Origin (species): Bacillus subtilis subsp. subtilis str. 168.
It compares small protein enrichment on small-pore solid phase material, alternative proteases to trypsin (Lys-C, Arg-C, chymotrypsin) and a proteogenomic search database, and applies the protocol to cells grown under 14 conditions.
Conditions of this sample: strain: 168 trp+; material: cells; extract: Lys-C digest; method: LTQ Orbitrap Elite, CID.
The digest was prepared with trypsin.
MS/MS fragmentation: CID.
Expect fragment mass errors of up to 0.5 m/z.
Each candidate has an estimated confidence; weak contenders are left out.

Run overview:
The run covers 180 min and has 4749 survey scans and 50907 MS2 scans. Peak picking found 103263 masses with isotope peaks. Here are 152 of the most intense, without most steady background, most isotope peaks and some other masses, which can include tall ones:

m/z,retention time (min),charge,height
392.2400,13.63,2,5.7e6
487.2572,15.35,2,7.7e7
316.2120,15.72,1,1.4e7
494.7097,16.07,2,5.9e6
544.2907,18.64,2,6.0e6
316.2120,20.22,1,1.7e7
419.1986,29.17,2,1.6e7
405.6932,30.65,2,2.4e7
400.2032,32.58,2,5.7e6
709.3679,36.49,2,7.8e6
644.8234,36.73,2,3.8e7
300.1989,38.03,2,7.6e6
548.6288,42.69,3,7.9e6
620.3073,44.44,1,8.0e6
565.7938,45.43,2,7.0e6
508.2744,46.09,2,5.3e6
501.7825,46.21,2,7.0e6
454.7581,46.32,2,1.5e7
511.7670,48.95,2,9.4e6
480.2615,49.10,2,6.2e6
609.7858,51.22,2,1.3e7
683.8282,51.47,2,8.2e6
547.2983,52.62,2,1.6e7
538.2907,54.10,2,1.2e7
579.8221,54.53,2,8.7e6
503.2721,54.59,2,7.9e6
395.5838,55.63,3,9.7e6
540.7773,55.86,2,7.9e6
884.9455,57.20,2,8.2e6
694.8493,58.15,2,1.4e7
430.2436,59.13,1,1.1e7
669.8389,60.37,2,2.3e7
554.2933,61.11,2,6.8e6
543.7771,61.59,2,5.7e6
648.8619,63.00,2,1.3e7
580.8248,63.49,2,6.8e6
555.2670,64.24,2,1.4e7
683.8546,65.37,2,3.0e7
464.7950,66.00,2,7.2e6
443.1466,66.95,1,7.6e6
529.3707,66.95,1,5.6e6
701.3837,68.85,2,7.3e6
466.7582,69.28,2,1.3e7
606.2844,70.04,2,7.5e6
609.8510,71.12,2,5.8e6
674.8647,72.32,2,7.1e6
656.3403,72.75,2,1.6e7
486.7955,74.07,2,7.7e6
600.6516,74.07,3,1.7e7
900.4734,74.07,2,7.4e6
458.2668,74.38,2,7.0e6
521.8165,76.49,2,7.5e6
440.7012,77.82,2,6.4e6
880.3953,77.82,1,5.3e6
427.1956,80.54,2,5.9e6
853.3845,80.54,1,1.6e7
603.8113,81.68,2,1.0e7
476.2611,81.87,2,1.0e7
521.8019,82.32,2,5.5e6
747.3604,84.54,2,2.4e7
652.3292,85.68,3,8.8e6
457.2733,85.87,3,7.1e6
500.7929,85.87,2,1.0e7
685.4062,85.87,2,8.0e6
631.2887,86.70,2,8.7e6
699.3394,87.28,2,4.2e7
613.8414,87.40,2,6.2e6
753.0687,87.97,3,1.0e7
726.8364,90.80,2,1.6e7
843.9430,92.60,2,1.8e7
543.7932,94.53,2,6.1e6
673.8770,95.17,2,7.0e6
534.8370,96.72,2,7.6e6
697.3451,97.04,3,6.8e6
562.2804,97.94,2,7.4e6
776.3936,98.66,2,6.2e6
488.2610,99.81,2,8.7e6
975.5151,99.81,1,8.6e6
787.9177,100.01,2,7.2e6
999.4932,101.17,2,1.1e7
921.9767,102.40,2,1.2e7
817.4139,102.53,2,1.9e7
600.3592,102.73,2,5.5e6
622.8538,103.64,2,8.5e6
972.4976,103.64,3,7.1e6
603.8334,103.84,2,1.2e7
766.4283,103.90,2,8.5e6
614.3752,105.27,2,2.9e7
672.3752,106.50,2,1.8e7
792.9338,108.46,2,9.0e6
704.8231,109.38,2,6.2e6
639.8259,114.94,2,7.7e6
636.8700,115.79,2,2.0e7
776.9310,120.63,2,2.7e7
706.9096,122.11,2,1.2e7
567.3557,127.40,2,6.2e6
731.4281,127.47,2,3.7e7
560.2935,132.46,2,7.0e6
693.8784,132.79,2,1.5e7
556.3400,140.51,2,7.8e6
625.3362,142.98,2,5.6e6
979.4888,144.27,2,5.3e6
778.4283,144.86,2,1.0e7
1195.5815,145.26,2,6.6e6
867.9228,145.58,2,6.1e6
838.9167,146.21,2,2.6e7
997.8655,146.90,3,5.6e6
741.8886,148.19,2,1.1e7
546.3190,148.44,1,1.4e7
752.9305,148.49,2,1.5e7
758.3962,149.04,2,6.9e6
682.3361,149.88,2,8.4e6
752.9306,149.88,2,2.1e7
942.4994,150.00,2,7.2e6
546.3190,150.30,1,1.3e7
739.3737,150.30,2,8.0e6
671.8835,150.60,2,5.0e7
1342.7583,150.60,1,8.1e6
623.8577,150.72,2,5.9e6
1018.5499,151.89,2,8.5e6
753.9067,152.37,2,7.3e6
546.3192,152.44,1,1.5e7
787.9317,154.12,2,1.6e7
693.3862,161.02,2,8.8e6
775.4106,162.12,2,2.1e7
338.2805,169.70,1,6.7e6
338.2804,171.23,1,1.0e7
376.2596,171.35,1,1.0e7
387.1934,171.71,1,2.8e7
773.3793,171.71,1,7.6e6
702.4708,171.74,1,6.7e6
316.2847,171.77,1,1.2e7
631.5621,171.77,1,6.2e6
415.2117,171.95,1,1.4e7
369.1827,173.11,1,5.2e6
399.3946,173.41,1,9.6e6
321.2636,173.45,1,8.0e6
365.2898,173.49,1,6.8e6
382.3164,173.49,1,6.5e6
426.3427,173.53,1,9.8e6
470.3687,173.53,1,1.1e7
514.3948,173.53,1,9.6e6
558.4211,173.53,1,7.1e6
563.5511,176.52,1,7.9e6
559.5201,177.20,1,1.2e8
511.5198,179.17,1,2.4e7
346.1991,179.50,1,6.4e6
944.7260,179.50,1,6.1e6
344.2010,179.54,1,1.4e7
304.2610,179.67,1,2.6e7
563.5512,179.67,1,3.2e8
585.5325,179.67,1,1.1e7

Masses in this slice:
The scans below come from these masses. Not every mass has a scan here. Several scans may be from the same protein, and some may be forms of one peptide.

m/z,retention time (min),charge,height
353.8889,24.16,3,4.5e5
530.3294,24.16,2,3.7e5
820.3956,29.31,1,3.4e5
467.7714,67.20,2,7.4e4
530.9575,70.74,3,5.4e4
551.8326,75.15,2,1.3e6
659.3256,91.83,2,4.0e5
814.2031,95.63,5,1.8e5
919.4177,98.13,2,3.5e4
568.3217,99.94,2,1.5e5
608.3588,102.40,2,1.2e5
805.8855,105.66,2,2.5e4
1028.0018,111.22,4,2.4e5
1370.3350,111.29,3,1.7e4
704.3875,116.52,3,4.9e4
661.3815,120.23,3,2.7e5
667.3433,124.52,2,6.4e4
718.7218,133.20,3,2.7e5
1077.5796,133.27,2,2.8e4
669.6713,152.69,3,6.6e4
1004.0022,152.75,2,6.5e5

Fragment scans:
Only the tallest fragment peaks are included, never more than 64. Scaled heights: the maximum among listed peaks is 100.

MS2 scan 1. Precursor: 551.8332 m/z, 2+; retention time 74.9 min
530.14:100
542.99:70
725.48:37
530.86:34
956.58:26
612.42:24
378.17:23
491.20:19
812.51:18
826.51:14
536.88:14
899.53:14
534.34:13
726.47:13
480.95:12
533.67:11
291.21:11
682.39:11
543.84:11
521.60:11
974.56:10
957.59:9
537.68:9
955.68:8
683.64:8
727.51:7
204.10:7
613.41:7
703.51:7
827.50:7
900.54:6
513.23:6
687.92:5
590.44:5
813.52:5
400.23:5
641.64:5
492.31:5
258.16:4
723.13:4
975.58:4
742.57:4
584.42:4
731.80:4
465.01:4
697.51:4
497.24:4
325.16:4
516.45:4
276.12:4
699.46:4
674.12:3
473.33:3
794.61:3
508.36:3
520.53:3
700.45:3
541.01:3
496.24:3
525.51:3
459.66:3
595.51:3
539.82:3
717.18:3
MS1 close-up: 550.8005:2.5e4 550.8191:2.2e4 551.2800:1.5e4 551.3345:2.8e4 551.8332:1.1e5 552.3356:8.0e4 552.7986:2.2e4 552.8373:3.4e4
Plausible peptides: {"[Carbamyl]-VTRLVLSSGK": "probable, 90%"}
Source protein: 2-oxoglutarate dehydrogenase E1 component (odhA, P23129)
Interpreted peaks:
204.10  y_2+
291.21  y_3+
378.17  y_4+
491.20  y_5+
590.44  y_6+
703.51  y_7+
480.95  y_9++
400.23  b_3+
513.23  b_4+
612.42  b_5+
725.48  b_6+
812.51  b_7+
899.53  b_8+
956.58  b_9+
473.33  y_5-H2O+
496.24  b_4-NH3+
584.42  a_5+
697.51  a_6+
542.99  precursor-H2O++
492.31  y_5+ iso1
613.41  b_5+ iso1
726.47  b_6+ iso1
813.52  b_7+ iso1
900.54  b_8+ iso1
957.59  b_9+ iso1

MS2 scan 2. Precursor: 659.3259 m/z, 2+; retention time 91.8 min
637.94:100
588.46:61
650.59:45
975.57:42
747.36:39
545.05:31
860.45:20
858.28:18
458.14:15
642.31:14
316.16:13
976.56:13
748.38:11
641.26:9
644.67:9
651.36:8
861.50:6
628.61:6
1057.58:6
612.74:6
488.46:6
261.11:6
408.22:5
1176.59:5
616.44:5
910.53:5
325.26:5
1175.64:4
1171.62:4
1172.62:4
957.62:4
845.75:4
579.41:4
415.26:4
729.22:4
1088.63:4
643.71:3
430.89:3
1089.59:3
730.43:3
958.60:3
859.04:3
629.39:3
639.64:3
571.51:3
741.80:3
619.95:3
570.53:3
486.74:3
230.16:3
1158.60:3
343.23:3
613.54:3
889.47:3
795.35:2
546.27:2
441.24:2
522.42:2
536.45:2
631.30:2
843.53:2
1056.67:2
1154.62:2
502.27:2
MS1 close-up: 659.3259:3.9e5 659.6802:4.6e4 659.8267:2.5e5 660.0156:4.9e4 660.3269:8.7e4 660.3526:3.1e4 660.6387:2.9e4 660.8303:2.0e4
Plausible peptides: {"[Carbamyl]-VSIDISDHFNK": "probable, 85%"}
Source protein: 2-oxoglutarate dehydrogenase E1 component (odhA, P23129)
Interpreted peaks:
261.11  y_2+
408.22  y_3+
747.36  y_6+
860.45  y_7+
975.57  y_8+
1088.63  y_9+
1175.64  y_10+
588.46  y_10++
230.16  b_2+
343.23  b_3+
458.14  b_4+
571.51  b_5+
910.53  b_8+
1057.58  b_9+
1171.62  b_10+
642.31  y_5-H2O+
1158.60  y_10-NH3+
325.26  b_3-H2O+
1154.62  b_10-NH3+
545.05  y_9++ or y_4+
650.59  precursor-H2O++
748.38  y_6+ iso1
861.50  y_7+ iso1
976.56  y_8+ iso1

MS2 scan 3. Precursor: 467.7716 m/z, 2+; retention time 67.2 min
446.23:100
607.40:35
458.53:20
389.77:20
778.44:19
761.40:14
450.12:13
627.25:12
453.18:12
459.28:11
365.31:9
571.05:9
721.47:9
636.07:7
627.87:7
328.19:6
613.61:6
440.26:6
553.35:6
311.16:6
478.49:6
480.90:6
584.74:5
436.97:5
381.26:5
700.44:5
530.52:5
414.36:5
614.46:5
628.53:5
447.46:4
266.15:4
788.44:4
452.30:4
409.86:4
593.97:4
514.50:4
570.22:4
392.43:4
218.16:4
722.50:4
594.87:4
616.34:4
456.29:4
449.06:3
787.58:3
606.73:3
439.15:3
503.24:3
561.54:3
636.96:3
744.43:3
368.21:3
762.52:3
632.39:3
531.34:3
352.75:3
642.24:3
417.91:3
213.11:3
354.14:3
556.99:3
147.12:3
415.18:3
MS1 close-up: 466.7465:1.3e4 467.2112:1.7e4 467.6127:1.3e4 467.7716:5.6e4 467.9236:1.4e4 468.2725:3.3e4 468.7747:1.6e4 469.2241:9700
Plausible peptides: {"GVK[Carbamyl]ELFAK": "probable, 85%"}
Source protein: 2-oxoglutarate dehydrogenase E1 component (odhA, P23129)
Interpreted peaks:
147.12  y_1+
218.16  y_2+
365.31  y_3+
478.49  y_4+
607.40  y_5+
778.44  y_6+
389.77  y_6++
328.19  b_3+
570.22  b_5+
788.44  b_7+
761.40  y_6-NH3+
311.16  b_3-NH3+
440.26  b_4-NH3+
553.35  b_5-NH3+
700.44  b_6-NH3+
762.52  y_6-NH3+ iso1

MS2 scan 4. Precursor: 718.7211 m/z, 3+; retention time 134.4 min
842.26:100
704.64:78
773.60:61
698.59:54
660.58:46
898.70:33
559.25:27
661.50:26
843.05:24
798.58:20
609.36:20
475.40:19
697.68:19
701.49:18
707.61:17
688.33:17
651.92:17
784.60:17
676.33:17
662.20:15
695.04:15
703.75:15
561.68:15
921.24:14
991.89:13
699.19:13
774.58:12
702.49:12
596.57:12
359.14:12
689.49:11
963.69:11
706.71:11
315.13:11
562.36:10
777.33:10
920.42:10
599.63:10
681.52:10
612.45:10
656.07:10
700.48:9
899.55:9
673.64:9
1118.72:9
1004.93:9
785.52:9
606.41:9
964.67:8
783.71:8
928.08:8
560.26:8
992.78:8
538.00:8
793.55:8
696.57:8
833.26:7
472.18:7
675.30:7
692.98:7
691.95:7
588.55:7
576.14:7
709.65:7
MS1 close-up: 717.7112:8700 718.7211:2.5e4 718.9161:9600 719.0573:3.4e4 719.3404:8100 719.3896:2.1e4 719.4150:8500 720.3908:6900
Plausible peptides: {"[Carbamyl]-EWLHIARIEQLYPFPAK": "probable, 85%"}
Source protein: 2-oxoglutarate dehydrogenase E1 component (odhA, P23129)
Interpreted peaks:
315.13  y_3+
559.25  y_5+
963.69  y_8+
681.52  y_11++
773.60  y_13++
842.26  y_14++
898.70  y_15++
599.63  y_15+++
991.89  y_16++
359.14  b_2+
472.18  b_3+
609.36  b_4+
793.55  b_6+
475.40  b_7++
596.57  b_9++
660.58  b_10++
798.58  b_12++
920.42  b_14++
538.00  y_9-H2O++
560.26  y_5+ iso1
964.67  y_8+ iso1

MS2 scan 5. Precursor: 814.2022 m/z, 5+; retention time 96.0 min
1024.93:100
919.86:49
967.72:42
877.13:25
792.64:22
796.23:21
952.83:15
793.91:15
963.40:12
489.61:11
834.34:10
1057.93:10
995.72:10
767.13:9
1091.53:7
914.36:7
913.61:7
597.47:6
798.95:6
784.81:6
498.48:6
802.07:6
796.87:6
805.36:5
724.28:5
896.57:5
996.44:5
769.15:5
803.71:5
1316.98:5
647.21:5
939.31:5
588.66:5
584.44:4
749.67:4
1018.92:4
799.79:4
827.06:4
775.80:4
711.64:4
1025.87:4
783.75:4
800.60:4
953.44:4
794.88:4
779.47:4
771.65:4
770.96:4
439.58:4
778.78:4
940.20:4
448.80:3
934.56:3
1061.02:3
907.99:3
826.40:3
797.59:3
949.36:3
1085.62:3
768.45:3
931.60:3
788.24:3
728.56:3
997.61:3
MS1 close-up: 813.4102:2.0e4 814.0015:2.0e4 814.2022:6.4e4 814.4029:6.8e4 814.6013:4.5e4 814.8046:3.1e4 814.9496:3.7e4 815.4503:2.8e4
Plausible peptides: {"SLLRNPNTVSEVQELSESRFQPVYEQSGLSHDYEK at M+1": "probable, 85%"}
Source protein: 2-oxoglutarate dehydrogenase E1 component (odhA, P23129)
Interpreted peaks:
767.13  y_19+++
796.23  y_20+++
877.13  y_22+++
919.86  y_23+++
952.83  y_24+++
1024.93  y_26+++
1057.93  y_27+++
584.44  b_5+
896.57  b_8+
995.72  b_9+ or y_25+++

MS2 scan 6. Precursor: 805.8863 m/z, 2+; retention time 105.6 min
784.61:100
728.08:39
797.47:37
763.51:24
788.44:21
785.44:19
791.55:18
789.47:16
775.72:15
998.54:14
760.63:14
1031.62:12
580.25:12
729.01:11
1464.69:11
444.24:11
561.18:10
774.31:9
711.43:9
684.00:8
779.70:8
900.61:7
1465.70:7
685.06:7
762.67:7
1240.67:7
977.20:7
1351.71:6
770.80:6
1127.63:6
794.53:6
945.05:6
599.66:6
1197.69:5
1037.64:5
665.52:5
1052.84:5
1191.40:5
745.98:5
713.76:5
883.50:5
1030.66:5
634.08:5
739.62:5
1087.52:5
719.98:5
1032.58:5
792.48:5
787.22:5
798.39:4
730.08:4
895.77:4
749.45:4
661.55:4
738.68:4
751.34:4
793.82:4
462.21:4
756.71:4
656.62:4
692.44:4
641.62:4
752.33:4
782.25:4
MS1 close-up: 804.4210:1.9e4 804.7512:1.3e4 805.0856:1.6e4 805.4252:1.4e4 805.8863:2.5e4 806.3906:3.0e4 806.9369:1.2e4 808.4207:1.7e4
Plausible peptides: {"[Carbamyl]-ISGLC[Carbamidomethyl]GRLMC[Carbamidomethyl]C[Carbamidomethyl]LK": "probable, 85%"}
Source protein: Stage 0 sporulation protein YaaT (yaaT, P37541)
Interpreted peaks:
580.25  y_4+
711.43  y_5+
1037.64  y_8+
1197.69  y_9+
728.08  y_12++
900.61  b_8+
1031.62  b_9+
1351.71  b_11+
1464.69  b_12+
883.50  b_8-NH3+
1032.58  b_9+ iso1
1465.70  b_12+ iso1

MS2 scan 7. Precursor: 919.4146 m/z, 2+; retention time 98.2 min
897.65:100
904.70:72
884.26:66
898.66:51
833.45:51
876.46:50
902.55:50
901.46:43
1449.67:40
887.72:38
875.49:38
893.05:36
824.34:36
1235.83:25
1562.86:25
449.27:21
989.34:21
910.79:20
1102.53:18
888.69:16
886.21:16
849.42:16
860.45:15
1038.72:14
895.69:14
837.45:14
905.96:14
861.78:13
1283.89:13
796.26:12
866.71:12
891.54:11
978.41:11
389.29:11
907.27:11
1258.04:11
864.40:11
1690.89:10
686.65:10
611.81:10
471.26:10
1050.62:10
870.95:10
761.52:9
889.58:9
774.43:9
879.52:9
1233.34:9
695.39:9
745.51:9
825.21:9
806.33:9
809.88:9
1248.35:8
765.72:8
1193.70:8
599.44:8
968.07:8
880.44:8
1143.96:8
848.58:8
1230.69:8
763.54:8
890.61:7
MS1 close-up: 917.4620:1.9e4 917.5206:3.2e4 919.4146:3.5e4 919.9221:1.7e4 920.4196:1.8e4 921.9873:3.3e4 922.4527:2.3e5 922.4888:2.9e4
Plausible peptides: {"[Carbamyl]-EQFC[Carbamidomethyl]QLEDEQVIEK": "probable, 90%"}
Source protein: RNA polymerase sigma-H factor (sigH, P17869)
Interpreted peaks:
389.29  y_3+
745.51  y_6+
860.45  y_7+
989.34  y_8+
1102.53  y_9+
1230.69  y_10+
833.45  y_13++
849.42  b_6+
978.41  b_7+
1449.67  b_11+
1562.86  b_12+
471.26  y_4-NH3+
599.44  y_5-NH3+
910.79  precursor-H2O++

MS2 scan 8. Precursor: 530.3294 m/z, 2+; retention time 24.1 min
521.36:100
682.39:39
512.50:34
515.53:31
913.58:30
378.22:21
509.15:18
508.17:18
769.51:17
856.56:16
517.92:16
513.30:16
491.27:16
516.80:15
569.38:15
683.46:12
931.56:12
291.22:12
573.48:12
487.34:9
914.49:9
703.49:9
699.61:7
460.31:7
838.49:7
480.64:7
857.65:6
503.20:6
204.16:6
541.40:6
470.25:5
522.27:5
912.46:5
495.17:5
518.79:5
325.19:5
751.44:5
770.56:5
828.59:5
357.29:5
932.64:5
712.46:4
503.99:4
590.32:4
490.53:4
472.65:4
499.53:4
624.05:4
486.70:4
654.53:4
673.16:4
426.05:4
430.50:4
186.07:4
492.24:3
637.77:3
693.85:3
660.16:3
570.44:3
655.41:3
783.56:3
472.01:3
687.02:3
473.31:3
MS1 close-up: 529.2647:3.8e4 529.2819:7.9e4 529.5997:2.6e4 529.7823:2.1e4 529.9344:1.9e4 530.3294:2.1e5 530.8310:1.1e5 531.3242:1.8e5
Relative to scan 1, this peptide measures about 43.01 Da lighter. Recurring here: that scan's y_2+, y_3+, y_4+, y_5+, y_6+ and y_7+. Shifted by that mass: that scan's b_3+ to 357.29, b_4+ to 470.25, b_5+ to 569.38, b_6+ to 682.39, b_7+ to 769.51.
Plausible peptides: {"VTRLVLSSGK": "confident, 99%"}
Source protein: 2-oxoglutarate dehydrogenase E1 component (odhA, P23129)
Interpreted peaks:
204.16  y_2+
291.22  y_3+
378.22  y_4+
491.27  y_5+
590.32  y_6+
703.49  y_7+
357.29  b_3+
470.25  b_4+
569.38  b_5+
682.39  b_6+
769.51  b_7+
856.56  b_8+
913.58  b_9+
473.31  y_5-H2O+
751.44  b_7-H2O+
838.49  b_8-H2O+
541.40  a_5+
654.53  a_6+
828.59  a_8+
521.36  precursor-H2O++
492.24  y_5+ iso1
570.44  b_5+ iso1
683.46  b_6+ iso1
770.56  b_7+ iso1
857.65  b_8+ iso1
914.49  b_9+ iso1

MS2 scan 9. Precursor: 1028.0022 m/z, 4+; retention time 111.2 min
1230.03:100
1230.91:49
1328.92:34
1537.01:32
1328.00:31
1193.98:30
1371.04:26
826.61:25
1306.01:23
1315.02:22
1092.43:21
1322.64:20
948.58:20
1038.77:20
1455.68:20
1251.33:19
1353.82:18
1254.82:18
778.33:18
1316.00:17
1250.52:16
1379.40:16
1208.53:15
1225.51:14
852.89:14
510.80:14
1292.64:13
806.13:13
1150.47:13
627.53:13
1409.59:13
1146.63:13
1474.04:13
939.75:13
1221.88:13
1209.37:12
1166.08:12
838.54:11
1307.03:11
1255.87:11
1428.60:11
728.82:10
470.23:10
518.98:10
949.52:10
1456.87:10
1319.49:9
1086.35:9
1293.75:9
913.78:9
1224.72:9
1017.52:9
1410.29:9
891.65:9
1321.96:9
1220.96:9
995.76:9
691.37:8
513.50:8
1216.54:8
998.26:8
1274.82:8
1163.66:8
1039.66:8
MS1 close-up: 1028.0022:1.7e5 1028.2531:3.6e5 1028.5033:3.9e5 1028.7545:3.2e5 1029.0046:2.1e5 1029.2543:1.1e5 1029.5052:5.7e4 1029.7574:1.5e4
Plausible peptides: {"[Carbamyl]-SLLRNPNTVSEVQELSESRFQPVYEQSGLSHDYEK": "probable, 85%"}
Source protein: 2-oxoglutarate dehydrogenase E1 component (odhA, P23129)
Interpreted peaks:
691.37  y_5+
778.33  y_6+
891.65  y_7+
948.58  y_8+
1163.66  y_10+
1292.64  y_11+
1455.68  y_12+
826.61  y_14++
1150.47  y_19++
1250.52  y_21++
1315.02  y_22++
1428.60  y_24++
995.76  y_25+++
513.50  b_4+
627.53  b_5+
838.54  b_7+
939.75  b_8+
1038.77  b_9+
1254.82  b_11+
1353.82  b_12+
806.13  b_14++
1092.43  b_19++
1166.08  b_20++
1230.03  b_21++
1328.00  b_23++
1409.59  b_24++
1474.04  b_25++
1224.72  b_32+++
1017.52  y_9-H2O+
1146.63  y_10-NH3+
1274.82  y_11-H2O+
1220.96  b_21-H2O++
728.82  b_19+++ or y_12++
1193.98  y_20++ or y_31-H2O+++
949.52  y_8+ iso1
1039.66  b_9+ iso1
1255.87  b_11+ iso1
1293.75  y_11+ iso1
1456.87  y_12+ iso1

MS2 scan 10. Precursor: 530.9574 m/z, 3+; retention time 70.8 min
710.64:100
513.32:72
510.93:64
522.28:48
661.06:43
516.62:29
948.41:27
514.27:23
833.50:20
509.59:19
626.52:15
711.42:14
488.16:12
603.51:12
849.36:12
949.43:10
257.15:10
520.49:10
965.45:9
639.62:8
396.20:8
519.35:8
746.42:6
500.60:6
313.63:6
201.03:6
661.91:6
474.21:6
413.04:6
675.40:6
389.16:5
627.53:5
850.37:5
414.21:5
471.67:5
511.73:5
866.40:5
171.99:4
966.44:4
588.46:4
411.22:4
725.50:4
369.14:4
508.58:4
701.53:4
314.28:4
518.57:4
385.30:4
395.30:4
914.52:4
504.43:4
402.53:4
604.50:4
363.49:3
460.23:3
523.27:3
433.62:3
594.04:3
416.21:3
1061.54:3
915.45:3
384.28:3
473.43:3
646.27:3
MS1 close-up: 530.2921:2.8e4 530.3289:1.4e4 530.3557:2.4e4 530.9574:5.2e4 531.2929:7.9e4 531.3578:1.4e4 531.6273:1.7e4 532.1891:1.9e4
Plausible peptides: {"[Carbamyl]-QVDEHDVVLPLRK": "likely, 80%"}
Source protein: Stage 0 sporulation protein YaaT (yaaT, P37541), if the peptide is right
Interpreted peaks:
416.21  y_3+
513.32  y_4+
257.15  y_4++
626.52  y_5+
725.50  y_6+
363.49  y_6++
413.04  y_7++
603.51  y_10++
661.06  y_11++
710.64  y_12++
171.99  b_1+
384.28  b_6++
866.40  b_7+
965.45  b_8+
588.46  b_10++
369.14  b_3-NH3+
849.36  b_7-NH3+
948.41  b_8-NH3+
514.27  y_4+ iso1
627.53  y_5+ iso1
850.37  b_7-NH3+ iso1
949.43  b_8-NH3+ iso1
966.44  b_8+ iso1

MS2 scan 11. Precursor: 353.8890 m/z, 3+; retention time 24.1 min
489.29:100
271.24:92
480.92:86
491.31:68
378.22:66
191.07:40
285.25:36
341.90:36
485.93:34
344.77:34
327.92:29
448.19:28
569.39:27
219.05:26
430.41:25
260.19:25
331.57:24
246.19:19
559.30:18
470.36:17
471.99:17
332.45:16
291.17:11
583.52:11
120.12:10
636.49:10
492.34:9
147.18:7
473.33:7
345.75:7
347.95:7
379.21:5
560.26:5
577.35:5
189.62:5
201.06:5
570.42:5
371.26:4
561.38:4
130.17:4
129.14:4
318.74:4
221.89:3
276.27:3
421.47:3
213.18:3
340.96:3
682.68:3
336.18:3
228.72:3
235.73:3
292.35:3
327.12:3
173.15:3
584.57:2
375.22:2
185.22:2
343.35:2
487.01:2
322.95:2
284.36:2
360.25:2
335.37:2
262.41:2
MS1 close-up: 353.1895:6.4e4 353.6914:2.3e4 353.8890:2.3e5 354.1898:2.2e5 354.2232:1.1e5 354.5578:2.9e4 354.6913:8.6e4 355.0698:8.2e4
The same neutral mass as scan 8, in a different charge state and at about the same time. The peaks in common include scan 8's b_4+, b_5+, y_3+, y_4+ and y_5+.
Plausible peptides: {"VTRLVLSSGK": "confident, 99%"}
Source protein: 2-oxoglutarate dehydrogenase E1 component (odhA, P23129)
Interpreted peaks:
147.18  y_1+
291.17  y_3+
378.22  y_4+
491.31  y_5+
246.19  y_5++
430.41  y_8++
480.92  y_9++
201.06  b_2+
470.36  b_4+
569.39  b_5+
285.25  b_5++
341.90  b_6++
129.14  y_1-H2O+
360.25  y_4-H2O+
471.99  y_9-H2O++
448.19  b_9-H2O++
173.15  a_2+
379.21  y_4+ iso1
492.34  y_5+ iso1
570.42  b_5+ iso1

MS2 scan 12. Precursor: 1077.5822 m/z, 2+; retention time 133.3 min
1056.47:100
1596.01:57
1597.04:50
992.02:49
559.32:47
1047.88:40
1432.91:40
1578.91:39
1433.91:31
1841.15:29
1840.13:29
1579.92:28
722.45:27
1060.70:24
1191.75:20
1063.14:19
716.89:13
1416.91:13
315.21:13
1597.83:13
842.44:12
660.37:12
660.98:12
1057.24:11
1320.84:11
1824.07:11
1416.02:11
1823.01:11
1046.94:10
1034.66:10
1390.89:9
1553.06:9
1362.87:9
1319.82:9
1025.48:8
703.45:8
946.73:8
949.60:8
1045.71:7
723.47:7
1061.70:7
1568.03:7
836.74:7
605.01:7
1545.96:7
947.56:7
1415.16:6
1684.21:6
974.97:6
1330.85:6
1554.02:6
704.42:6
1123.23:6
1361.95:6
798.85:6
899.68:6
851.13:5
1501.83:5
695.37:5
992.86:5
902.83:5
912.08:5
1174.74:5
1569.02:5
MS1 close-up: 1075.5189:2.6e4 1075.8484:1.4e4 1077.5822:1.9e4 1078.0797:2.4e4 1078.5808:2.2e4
The same neutral mass as scan 4, at another charge. Recurring here: scan 4's b_10++, y_3+, y_5+, y_14++ and y_16++.
Plausible peptides: {"[Carbamyl]-EWLHIARIEQLYPFPAK": "likely, 75%"}
Source protein: 2-oxoglutarate dehydrogenase E1 component (odhA, P23129), if the peptide is right
Interpreted peaks:
315.21  y_3+
559.32  y_5+
1361.95  y_11+
1432.91  y_12+
1545.96  y_13+
842.44  y_14++
992.02  y_16++
949.60  b_7+
1191.75  b_9+
1319.82  b_10+
660.37  b_10++
1596.01  b_12+
1840.13  b_14+
1045.71  b_8-NH3+
1174.74  b_9-NH3+
1578.91  b_12-NH3+
1823.01  b_14-NH3+
1034.66  a_8+
1568.03  a_12+
716.89  y_12++ or b_11++
722.45  y_6+ or b_5+
1433.91  y_12+ iso1
1579.92  b_12-NH3+ iso1
1597.04  b_12+ iso1
1824.07  b_14-NH3+ iso1
1841.15  b_14+ iso1

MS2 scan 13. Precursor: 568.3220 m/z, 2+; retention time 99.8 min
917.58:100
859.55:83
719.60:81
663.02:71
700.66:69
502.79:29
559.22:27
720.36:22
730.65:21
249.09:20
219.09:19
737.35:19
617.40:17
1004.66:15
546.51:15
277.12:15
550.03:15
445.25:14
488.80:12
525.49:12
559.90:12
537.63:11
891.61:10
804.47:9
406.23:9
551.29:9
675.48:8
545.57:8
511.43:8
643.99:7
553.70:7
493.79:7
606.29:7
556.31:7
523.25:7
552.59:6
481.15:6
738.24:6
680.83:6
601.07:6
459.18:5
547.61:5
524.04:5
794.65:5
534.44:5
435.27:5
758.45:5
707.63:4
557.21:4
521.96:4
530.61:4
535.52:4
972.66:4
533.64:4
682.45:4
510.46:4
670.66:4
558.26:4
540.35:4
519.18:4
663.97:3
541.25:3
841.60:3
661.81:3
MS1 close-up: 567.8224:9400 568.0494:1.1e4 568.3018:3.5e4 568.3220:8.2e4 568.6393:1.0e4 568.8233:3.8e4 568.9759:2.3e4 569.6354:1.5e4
Plausible peptides: {"YLEIREISL": "confident, 99%"}
Source protein: RNA polymerase sigma-H factor (sigH, P17869)
Interpreted peaks:
219.09  y_2+
617.40  y_5+
859.55  y_7+
972.66  y_8+
277.12  b_2+
406.23  b_3+
519.18  b_4+
675.48  b_5+
804.47  b_6+
917.58  b_7+
1004.66  b_8+
502.79  b_8++
841.60  y_7-H2O+
249.09  a_2+
559.22  precursor-H2O++

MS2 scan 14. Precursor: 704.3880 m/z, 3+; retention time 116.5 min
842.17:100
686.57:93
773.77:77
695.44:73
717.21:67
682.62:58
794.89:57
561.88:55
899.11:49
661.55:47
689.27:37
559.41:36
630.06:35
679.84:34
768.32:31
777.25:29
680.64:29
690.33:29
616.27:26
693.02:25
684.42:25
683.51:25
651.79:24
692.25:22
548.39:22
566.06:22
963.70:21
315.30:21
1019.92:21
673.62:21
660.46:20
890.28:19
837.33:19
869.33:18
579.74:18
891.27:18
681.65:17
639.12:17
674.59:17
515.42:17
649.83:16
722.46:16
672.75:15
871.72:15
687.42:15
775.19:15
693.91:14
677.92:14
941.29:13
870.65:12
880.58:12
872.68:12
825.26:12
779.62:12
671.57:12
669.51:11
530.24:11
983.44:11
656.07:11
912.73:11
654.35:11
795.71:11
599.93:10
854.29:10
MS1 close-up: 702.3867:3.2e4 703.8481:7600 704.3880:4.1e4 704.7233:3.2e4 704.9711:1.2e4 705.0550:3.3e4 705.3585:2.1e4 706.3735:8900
Against scan 4, the neutral mass is about 43.00 Da lighter. The peaks in common include scan 4's y_3+, y_5+, y_8+, y_13++ and y_14++. Shifted by that mass, divided by the ion's charge: that scan's b_10++ to 639.12, b_12++ to 777.25.
Plausible peptides: {"EWLHIARIEQLYPFPAK": "confident, 99%"}
Source protein: 2-oxoglutarate dehydrogenase E1 component (odhA, P23129)
Interpreted peaks:
315.30  y_3+
559.41  y_5+
722.46  y_6+
963.70  y_8+
717.21  y_12++
773.77  y_13++
842.17  y_14++
561.88  y_14+++
661.55  y_16+++
639.12  b_10++
695.44  b_11++
777.25  b_12++
630.06  b_10-H2O++
686.57  b_11-H2O++

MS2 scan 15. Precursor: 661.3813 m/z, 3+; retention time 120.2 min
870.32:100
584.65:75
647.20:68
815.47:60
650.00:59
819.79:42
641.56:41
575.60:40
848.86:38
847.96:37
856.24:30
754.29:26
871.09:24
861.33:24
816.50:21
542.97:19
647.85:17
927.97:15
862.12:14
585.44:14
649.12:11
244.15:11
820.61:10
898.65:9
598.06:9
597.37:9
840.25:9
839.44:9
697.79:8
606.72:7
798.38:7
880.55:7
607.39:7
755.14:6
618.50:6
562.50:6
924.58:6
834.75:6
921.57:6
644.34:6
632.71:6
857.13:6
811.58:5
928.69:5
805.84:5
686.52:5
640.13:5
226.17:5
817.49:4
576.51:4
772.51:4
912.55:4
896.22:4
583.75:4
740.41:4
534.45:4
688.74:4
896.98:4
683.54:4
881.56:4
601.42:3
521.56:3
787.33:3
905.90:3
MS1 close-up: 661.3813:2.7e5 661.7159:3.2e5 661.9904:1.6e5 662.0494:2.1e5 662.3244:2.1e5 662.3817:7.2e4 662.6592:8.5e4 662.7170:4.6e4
Plausible peptides: {"[Carbamyl]-MLLREEIRPLVIMTPK": "probable, 85%"}
Source protein: 2-oxoglutarate dehydrogenase E1 component (odhA, P23129)
Interpreted peaks:
244.15  y_2+
898.65  y_8+
584.65  y_10++
649.12  y_11++
847.96  y_14++
686.52  b_5+
815.47  b_6+
928.69  b_7+
542.97  b_8++
647.85  b_10++
754.29  b_12++
819.79  b_13++
870.32  b_14++
226.17  y_2-H2O+
861.33  b_14-H2O++
816.50  b_6+ iso1

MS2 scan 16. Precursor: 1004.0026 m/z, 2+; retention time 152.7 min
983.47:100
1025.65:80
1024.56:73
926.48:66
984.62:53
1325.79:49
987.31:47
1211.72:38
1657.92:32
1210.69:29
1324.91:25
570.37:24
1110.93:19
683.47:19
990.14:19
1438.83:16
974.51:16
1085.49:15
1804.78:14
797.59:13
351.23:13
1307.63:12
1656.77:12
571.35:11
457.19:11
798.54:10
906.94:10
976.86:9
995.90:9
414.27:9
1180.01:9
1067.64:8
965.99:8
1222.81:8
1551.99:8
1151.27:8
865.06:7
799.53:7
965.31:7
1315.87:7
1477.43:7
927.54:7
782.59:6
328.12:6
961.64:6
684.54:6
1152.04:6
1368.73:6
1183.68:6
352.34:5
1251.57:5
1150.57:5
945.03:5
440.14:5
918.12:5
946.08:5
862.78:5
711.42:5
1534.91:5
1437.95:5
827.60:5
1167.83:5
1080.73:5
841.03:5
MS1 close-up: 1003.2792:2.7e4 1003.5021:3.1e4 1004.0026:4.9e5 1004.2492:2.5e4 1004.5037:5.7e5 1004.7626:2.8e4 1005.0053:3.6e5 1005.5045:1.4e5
Plausible peptides: {"[Carbamyl]-LNGELINWPESFNVFGK": "probable, 90%"}
Source protein: 2-oxoglutarate dehydrogenase E1 component (odhA, P23129)
Interpreted peaks:
351.23  y_3+
711.42  y_6+
1024.56  y_9+
1210.69  y_10+
1324.91  y_11+
1437.95  y_12+
328.12  b_3+
457.19  b_4+
570.37  b_5+
683.47  b_6+
797.59  b_7+
983.47  b_8+
1080.73  b_9+
1656.77  b_14+
1307.63  y_11-NH3+
440.14  b_4-NH3+
995.90  precursor-NH3++
571.35  b_5+ iso1
684.54  b_6+ iso1
984.62  b_8+ iso1

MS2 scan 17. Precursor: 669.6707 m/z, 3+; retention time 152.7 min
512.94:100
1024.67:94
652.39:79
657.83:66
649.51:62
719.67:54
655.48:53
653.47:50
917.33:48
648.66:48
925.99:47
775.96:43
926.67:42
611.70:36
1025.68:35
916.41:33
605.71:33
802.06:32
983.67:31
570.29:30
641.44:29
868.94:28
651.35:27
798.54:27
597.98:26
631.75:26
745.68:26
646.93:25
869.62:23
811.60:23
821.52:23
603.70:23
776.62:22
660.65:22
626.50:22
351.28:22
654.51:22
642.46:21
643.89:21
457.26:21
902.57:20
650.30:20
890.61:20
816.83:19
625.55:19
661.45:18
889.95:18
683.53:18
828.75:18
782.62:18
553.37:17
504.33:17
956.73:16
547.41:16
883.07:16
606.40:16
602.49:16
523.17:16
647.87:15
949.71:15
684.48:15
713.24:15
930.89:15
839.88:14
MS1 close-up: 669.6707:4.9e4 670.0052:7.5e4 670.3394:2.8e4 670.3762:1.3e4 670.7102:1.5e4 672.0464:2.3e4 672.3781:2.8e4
Same neutral mass as scan 16, at another charge and at about the same time. Shared peaks include that scan's b_4+, b_5+, b_6+, b_8+, y_3+ and y_9+.
Plausible peptides: {"[Carbamyl]-LNGELINWPESFNVFGK": "likely, 80%"}
Source protein: 2-oxoglutarate dehydrogenase E1 component (odhA, P23129), if the peptide is right
Interpreted peaks:
351.28  y_3+
798.54  y_7+
1024.67  y_9+
512.94  y_9++
719.67  y_12++
775.96  y_13++
925.99  y_16++
457.26  b_4+
570.29  b_5+
683.53  b_6+
983.67  b_8+
605.71  b_10++
902.57  b_15++
547.41  y_5-NH3+
553.37  b_5-NH3+
1025.68  y_9+ iso1

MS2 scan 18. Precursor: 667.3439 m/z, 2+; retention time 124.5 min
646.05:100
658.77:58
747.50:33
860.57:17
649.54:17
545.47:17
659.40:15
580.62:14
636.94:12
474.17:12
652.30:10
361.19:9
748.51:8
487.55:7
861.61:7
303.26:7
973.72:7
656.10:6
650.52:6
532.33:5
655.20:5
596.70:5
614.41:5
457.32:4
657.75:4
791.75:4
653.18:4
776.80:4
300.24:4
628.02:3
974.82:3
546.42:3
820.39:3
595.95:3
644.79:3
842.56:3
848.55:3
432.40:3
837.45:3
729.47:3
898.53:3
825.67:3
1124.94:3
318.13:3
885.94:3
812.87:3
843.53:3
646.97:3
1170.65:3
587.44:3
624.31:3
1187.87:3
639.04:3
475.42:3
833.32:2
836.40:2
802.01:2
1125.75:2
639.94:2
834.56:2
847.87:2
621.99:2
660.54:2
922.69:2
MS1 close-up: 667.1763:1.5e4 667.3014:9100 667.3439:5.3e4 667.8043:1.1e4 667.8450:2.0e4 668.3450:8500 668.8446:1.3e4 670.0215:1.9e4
Plausible peptides: {"[Carbamyl]-MGELLSDLERK": "probable, 90%"}
Source protein: RNA polymerase sigma-H factor (sigH, P17869)
Interpreted peaks:
303.26  y_2+
432.40  y_3+
545.47  y_4+
747.50  y_6+
860.57  y_7+
973.72  y_8+
580.62  y_10++
361.19  b_3+
474.17  b_4+
587.44  b_5+
729.47  y_6-H2O+
842.56  y_7-H2O+
1170.65  b_10-NH3+
658.77  precursor-H2O++
546.42  y_4+ iso1
748.51  y_6+ iso1
861.61  y_7+ iso1
974.82  y_8+ iso1

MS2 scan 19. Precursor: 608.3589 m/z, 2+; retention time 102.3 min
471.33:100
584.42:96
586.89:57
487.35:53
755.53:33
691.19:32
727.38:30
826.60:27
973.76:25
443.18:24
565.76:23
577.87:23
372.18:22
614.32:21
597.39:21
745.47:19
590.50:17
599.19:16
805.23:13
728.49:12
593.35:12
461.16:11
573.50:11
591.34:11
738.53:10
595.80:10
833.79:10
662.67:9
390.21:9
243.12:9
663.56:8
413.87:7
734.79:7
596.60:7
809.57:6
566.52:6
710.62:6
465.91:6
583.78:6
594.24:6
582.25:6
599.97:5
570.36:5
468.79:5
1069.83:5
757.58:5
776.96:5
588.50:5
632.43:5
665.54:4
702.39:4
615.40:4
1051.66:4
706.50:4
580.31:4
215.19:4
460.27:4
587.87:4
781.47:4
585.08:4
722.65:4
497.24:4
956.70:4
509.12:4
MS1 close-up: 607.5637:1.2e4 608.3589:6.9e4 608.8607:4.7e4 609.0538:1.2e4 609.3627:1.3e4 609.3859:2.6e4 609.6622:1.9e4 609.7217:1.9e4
Plausible peptides: {"ELFAK[Carbamyl]LPNLK": "probable, 90%"}
Source protein: 2-oxoglutarate dehydrogenase E1 component (odhA, P23129)
Interpreted peaks:
471.33  y_4+
584.42  y_5+
755.53  y_6+
826.60  y_7+
413.87  y_7++
973.76  y_8+
487.35  y_8++
243.12  b_2+
390.21  b_3+
461.16  b_4+
632.43  b_5+
745.47  b_6+
738.53  y_6-NH3+
809.57  y_7-NH3+
372.18  b_3-H2O+
443.18  b_4-H2O+
614.32  b_5-H2O+
727.38  b_6-H2O+
1051.66  b_9-H2O+
215.19  a_2+

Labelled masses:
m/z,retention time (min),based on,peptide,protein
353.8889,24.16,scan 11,VTRLVLSSGK,odhA
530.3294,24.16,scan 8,VTRLVLSSGK,odhA
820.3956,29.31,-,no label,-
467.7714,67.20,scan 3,GVK[Carbamyl]ELFAK,odhA
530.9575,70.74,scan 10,[Carbamyl]-QVDEHDVVLPLRK (uncertain),"yaaT, if the peptide is right"
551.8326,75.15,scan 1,[Carbamyl]-VTRLVLSSGK,odhA
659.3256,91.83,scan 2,[Carbamyl]-VSIDISDHFNK,odhA
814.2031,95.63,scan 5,SLLRNPNTVSEVQELSESRFQPVYEQSGLSHDYEK at M+1,odhA
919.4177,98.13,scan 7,[Carbamyl]-EQFC[Carbamidomethyl]QLEDEQVIEK,sigH
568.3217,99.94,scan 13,YLEIREISL,sigH
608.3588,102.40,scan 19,ELFAK[Carbamyl]LPNLK,odhA
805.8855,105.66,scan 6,[Carbamyl]-ISGLC[Carbamidomethyl]GRLMC[Carbamidomethyl]C[Carbamidomethyl]LK,yaaT
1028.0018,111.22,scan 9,[Carbamyl]-SLLRNPNTVSEVQELSESRFQPVYEQSGLSHDYEK,odhA
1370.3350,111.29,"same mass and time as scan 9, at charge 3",[Carbamyl]-SLLRNPNTVSEVQELSESRFQPVYEQSGLSHDYEK,odhA
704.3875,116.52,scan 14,EWLHIARIEQLYPFPAK,odhA
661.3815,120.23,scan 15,[Carbamyl]-MLLREEIRPLVIMTPK,odhA
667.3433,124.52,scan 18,[Carbamyl]-MGELLSDLERK,sigH
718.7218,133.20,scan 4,[Carbamyl]-EWLHIARIEQLYPFPAK,odhA
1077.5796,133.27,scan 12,[Carbamyl]-EWLHIARIEQLYPFPAK (uncertain),"odhA, if the peptide is right"
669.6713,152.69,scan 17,[Carbamyl]-LNGELINWPESFNVFGK (uncertain),"odhA, if the peptide is right"
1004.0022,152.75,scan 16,[Carbamyl]-LNGELINWPESFNVFGK,odhA

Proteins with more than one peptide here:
- Scans 1, 2, 3, 4, 5, 8, 9, 11, 14, 15, 16 and 19: 8 peptides of 2-oxoglutarate dehydrogenase E1 component (odhA, P23129). These scans cover residues 561-577, 771-842 and 848-877 of its 944 residues. Scans 12 and 17 may belong here too.
- Scans 7, 13 and 18: 3 peptides of RNA polymerase sigma-H factor (sigH, P17869). These scans cover residues 13-26, 161-171 and 210-218 of its 218 residues.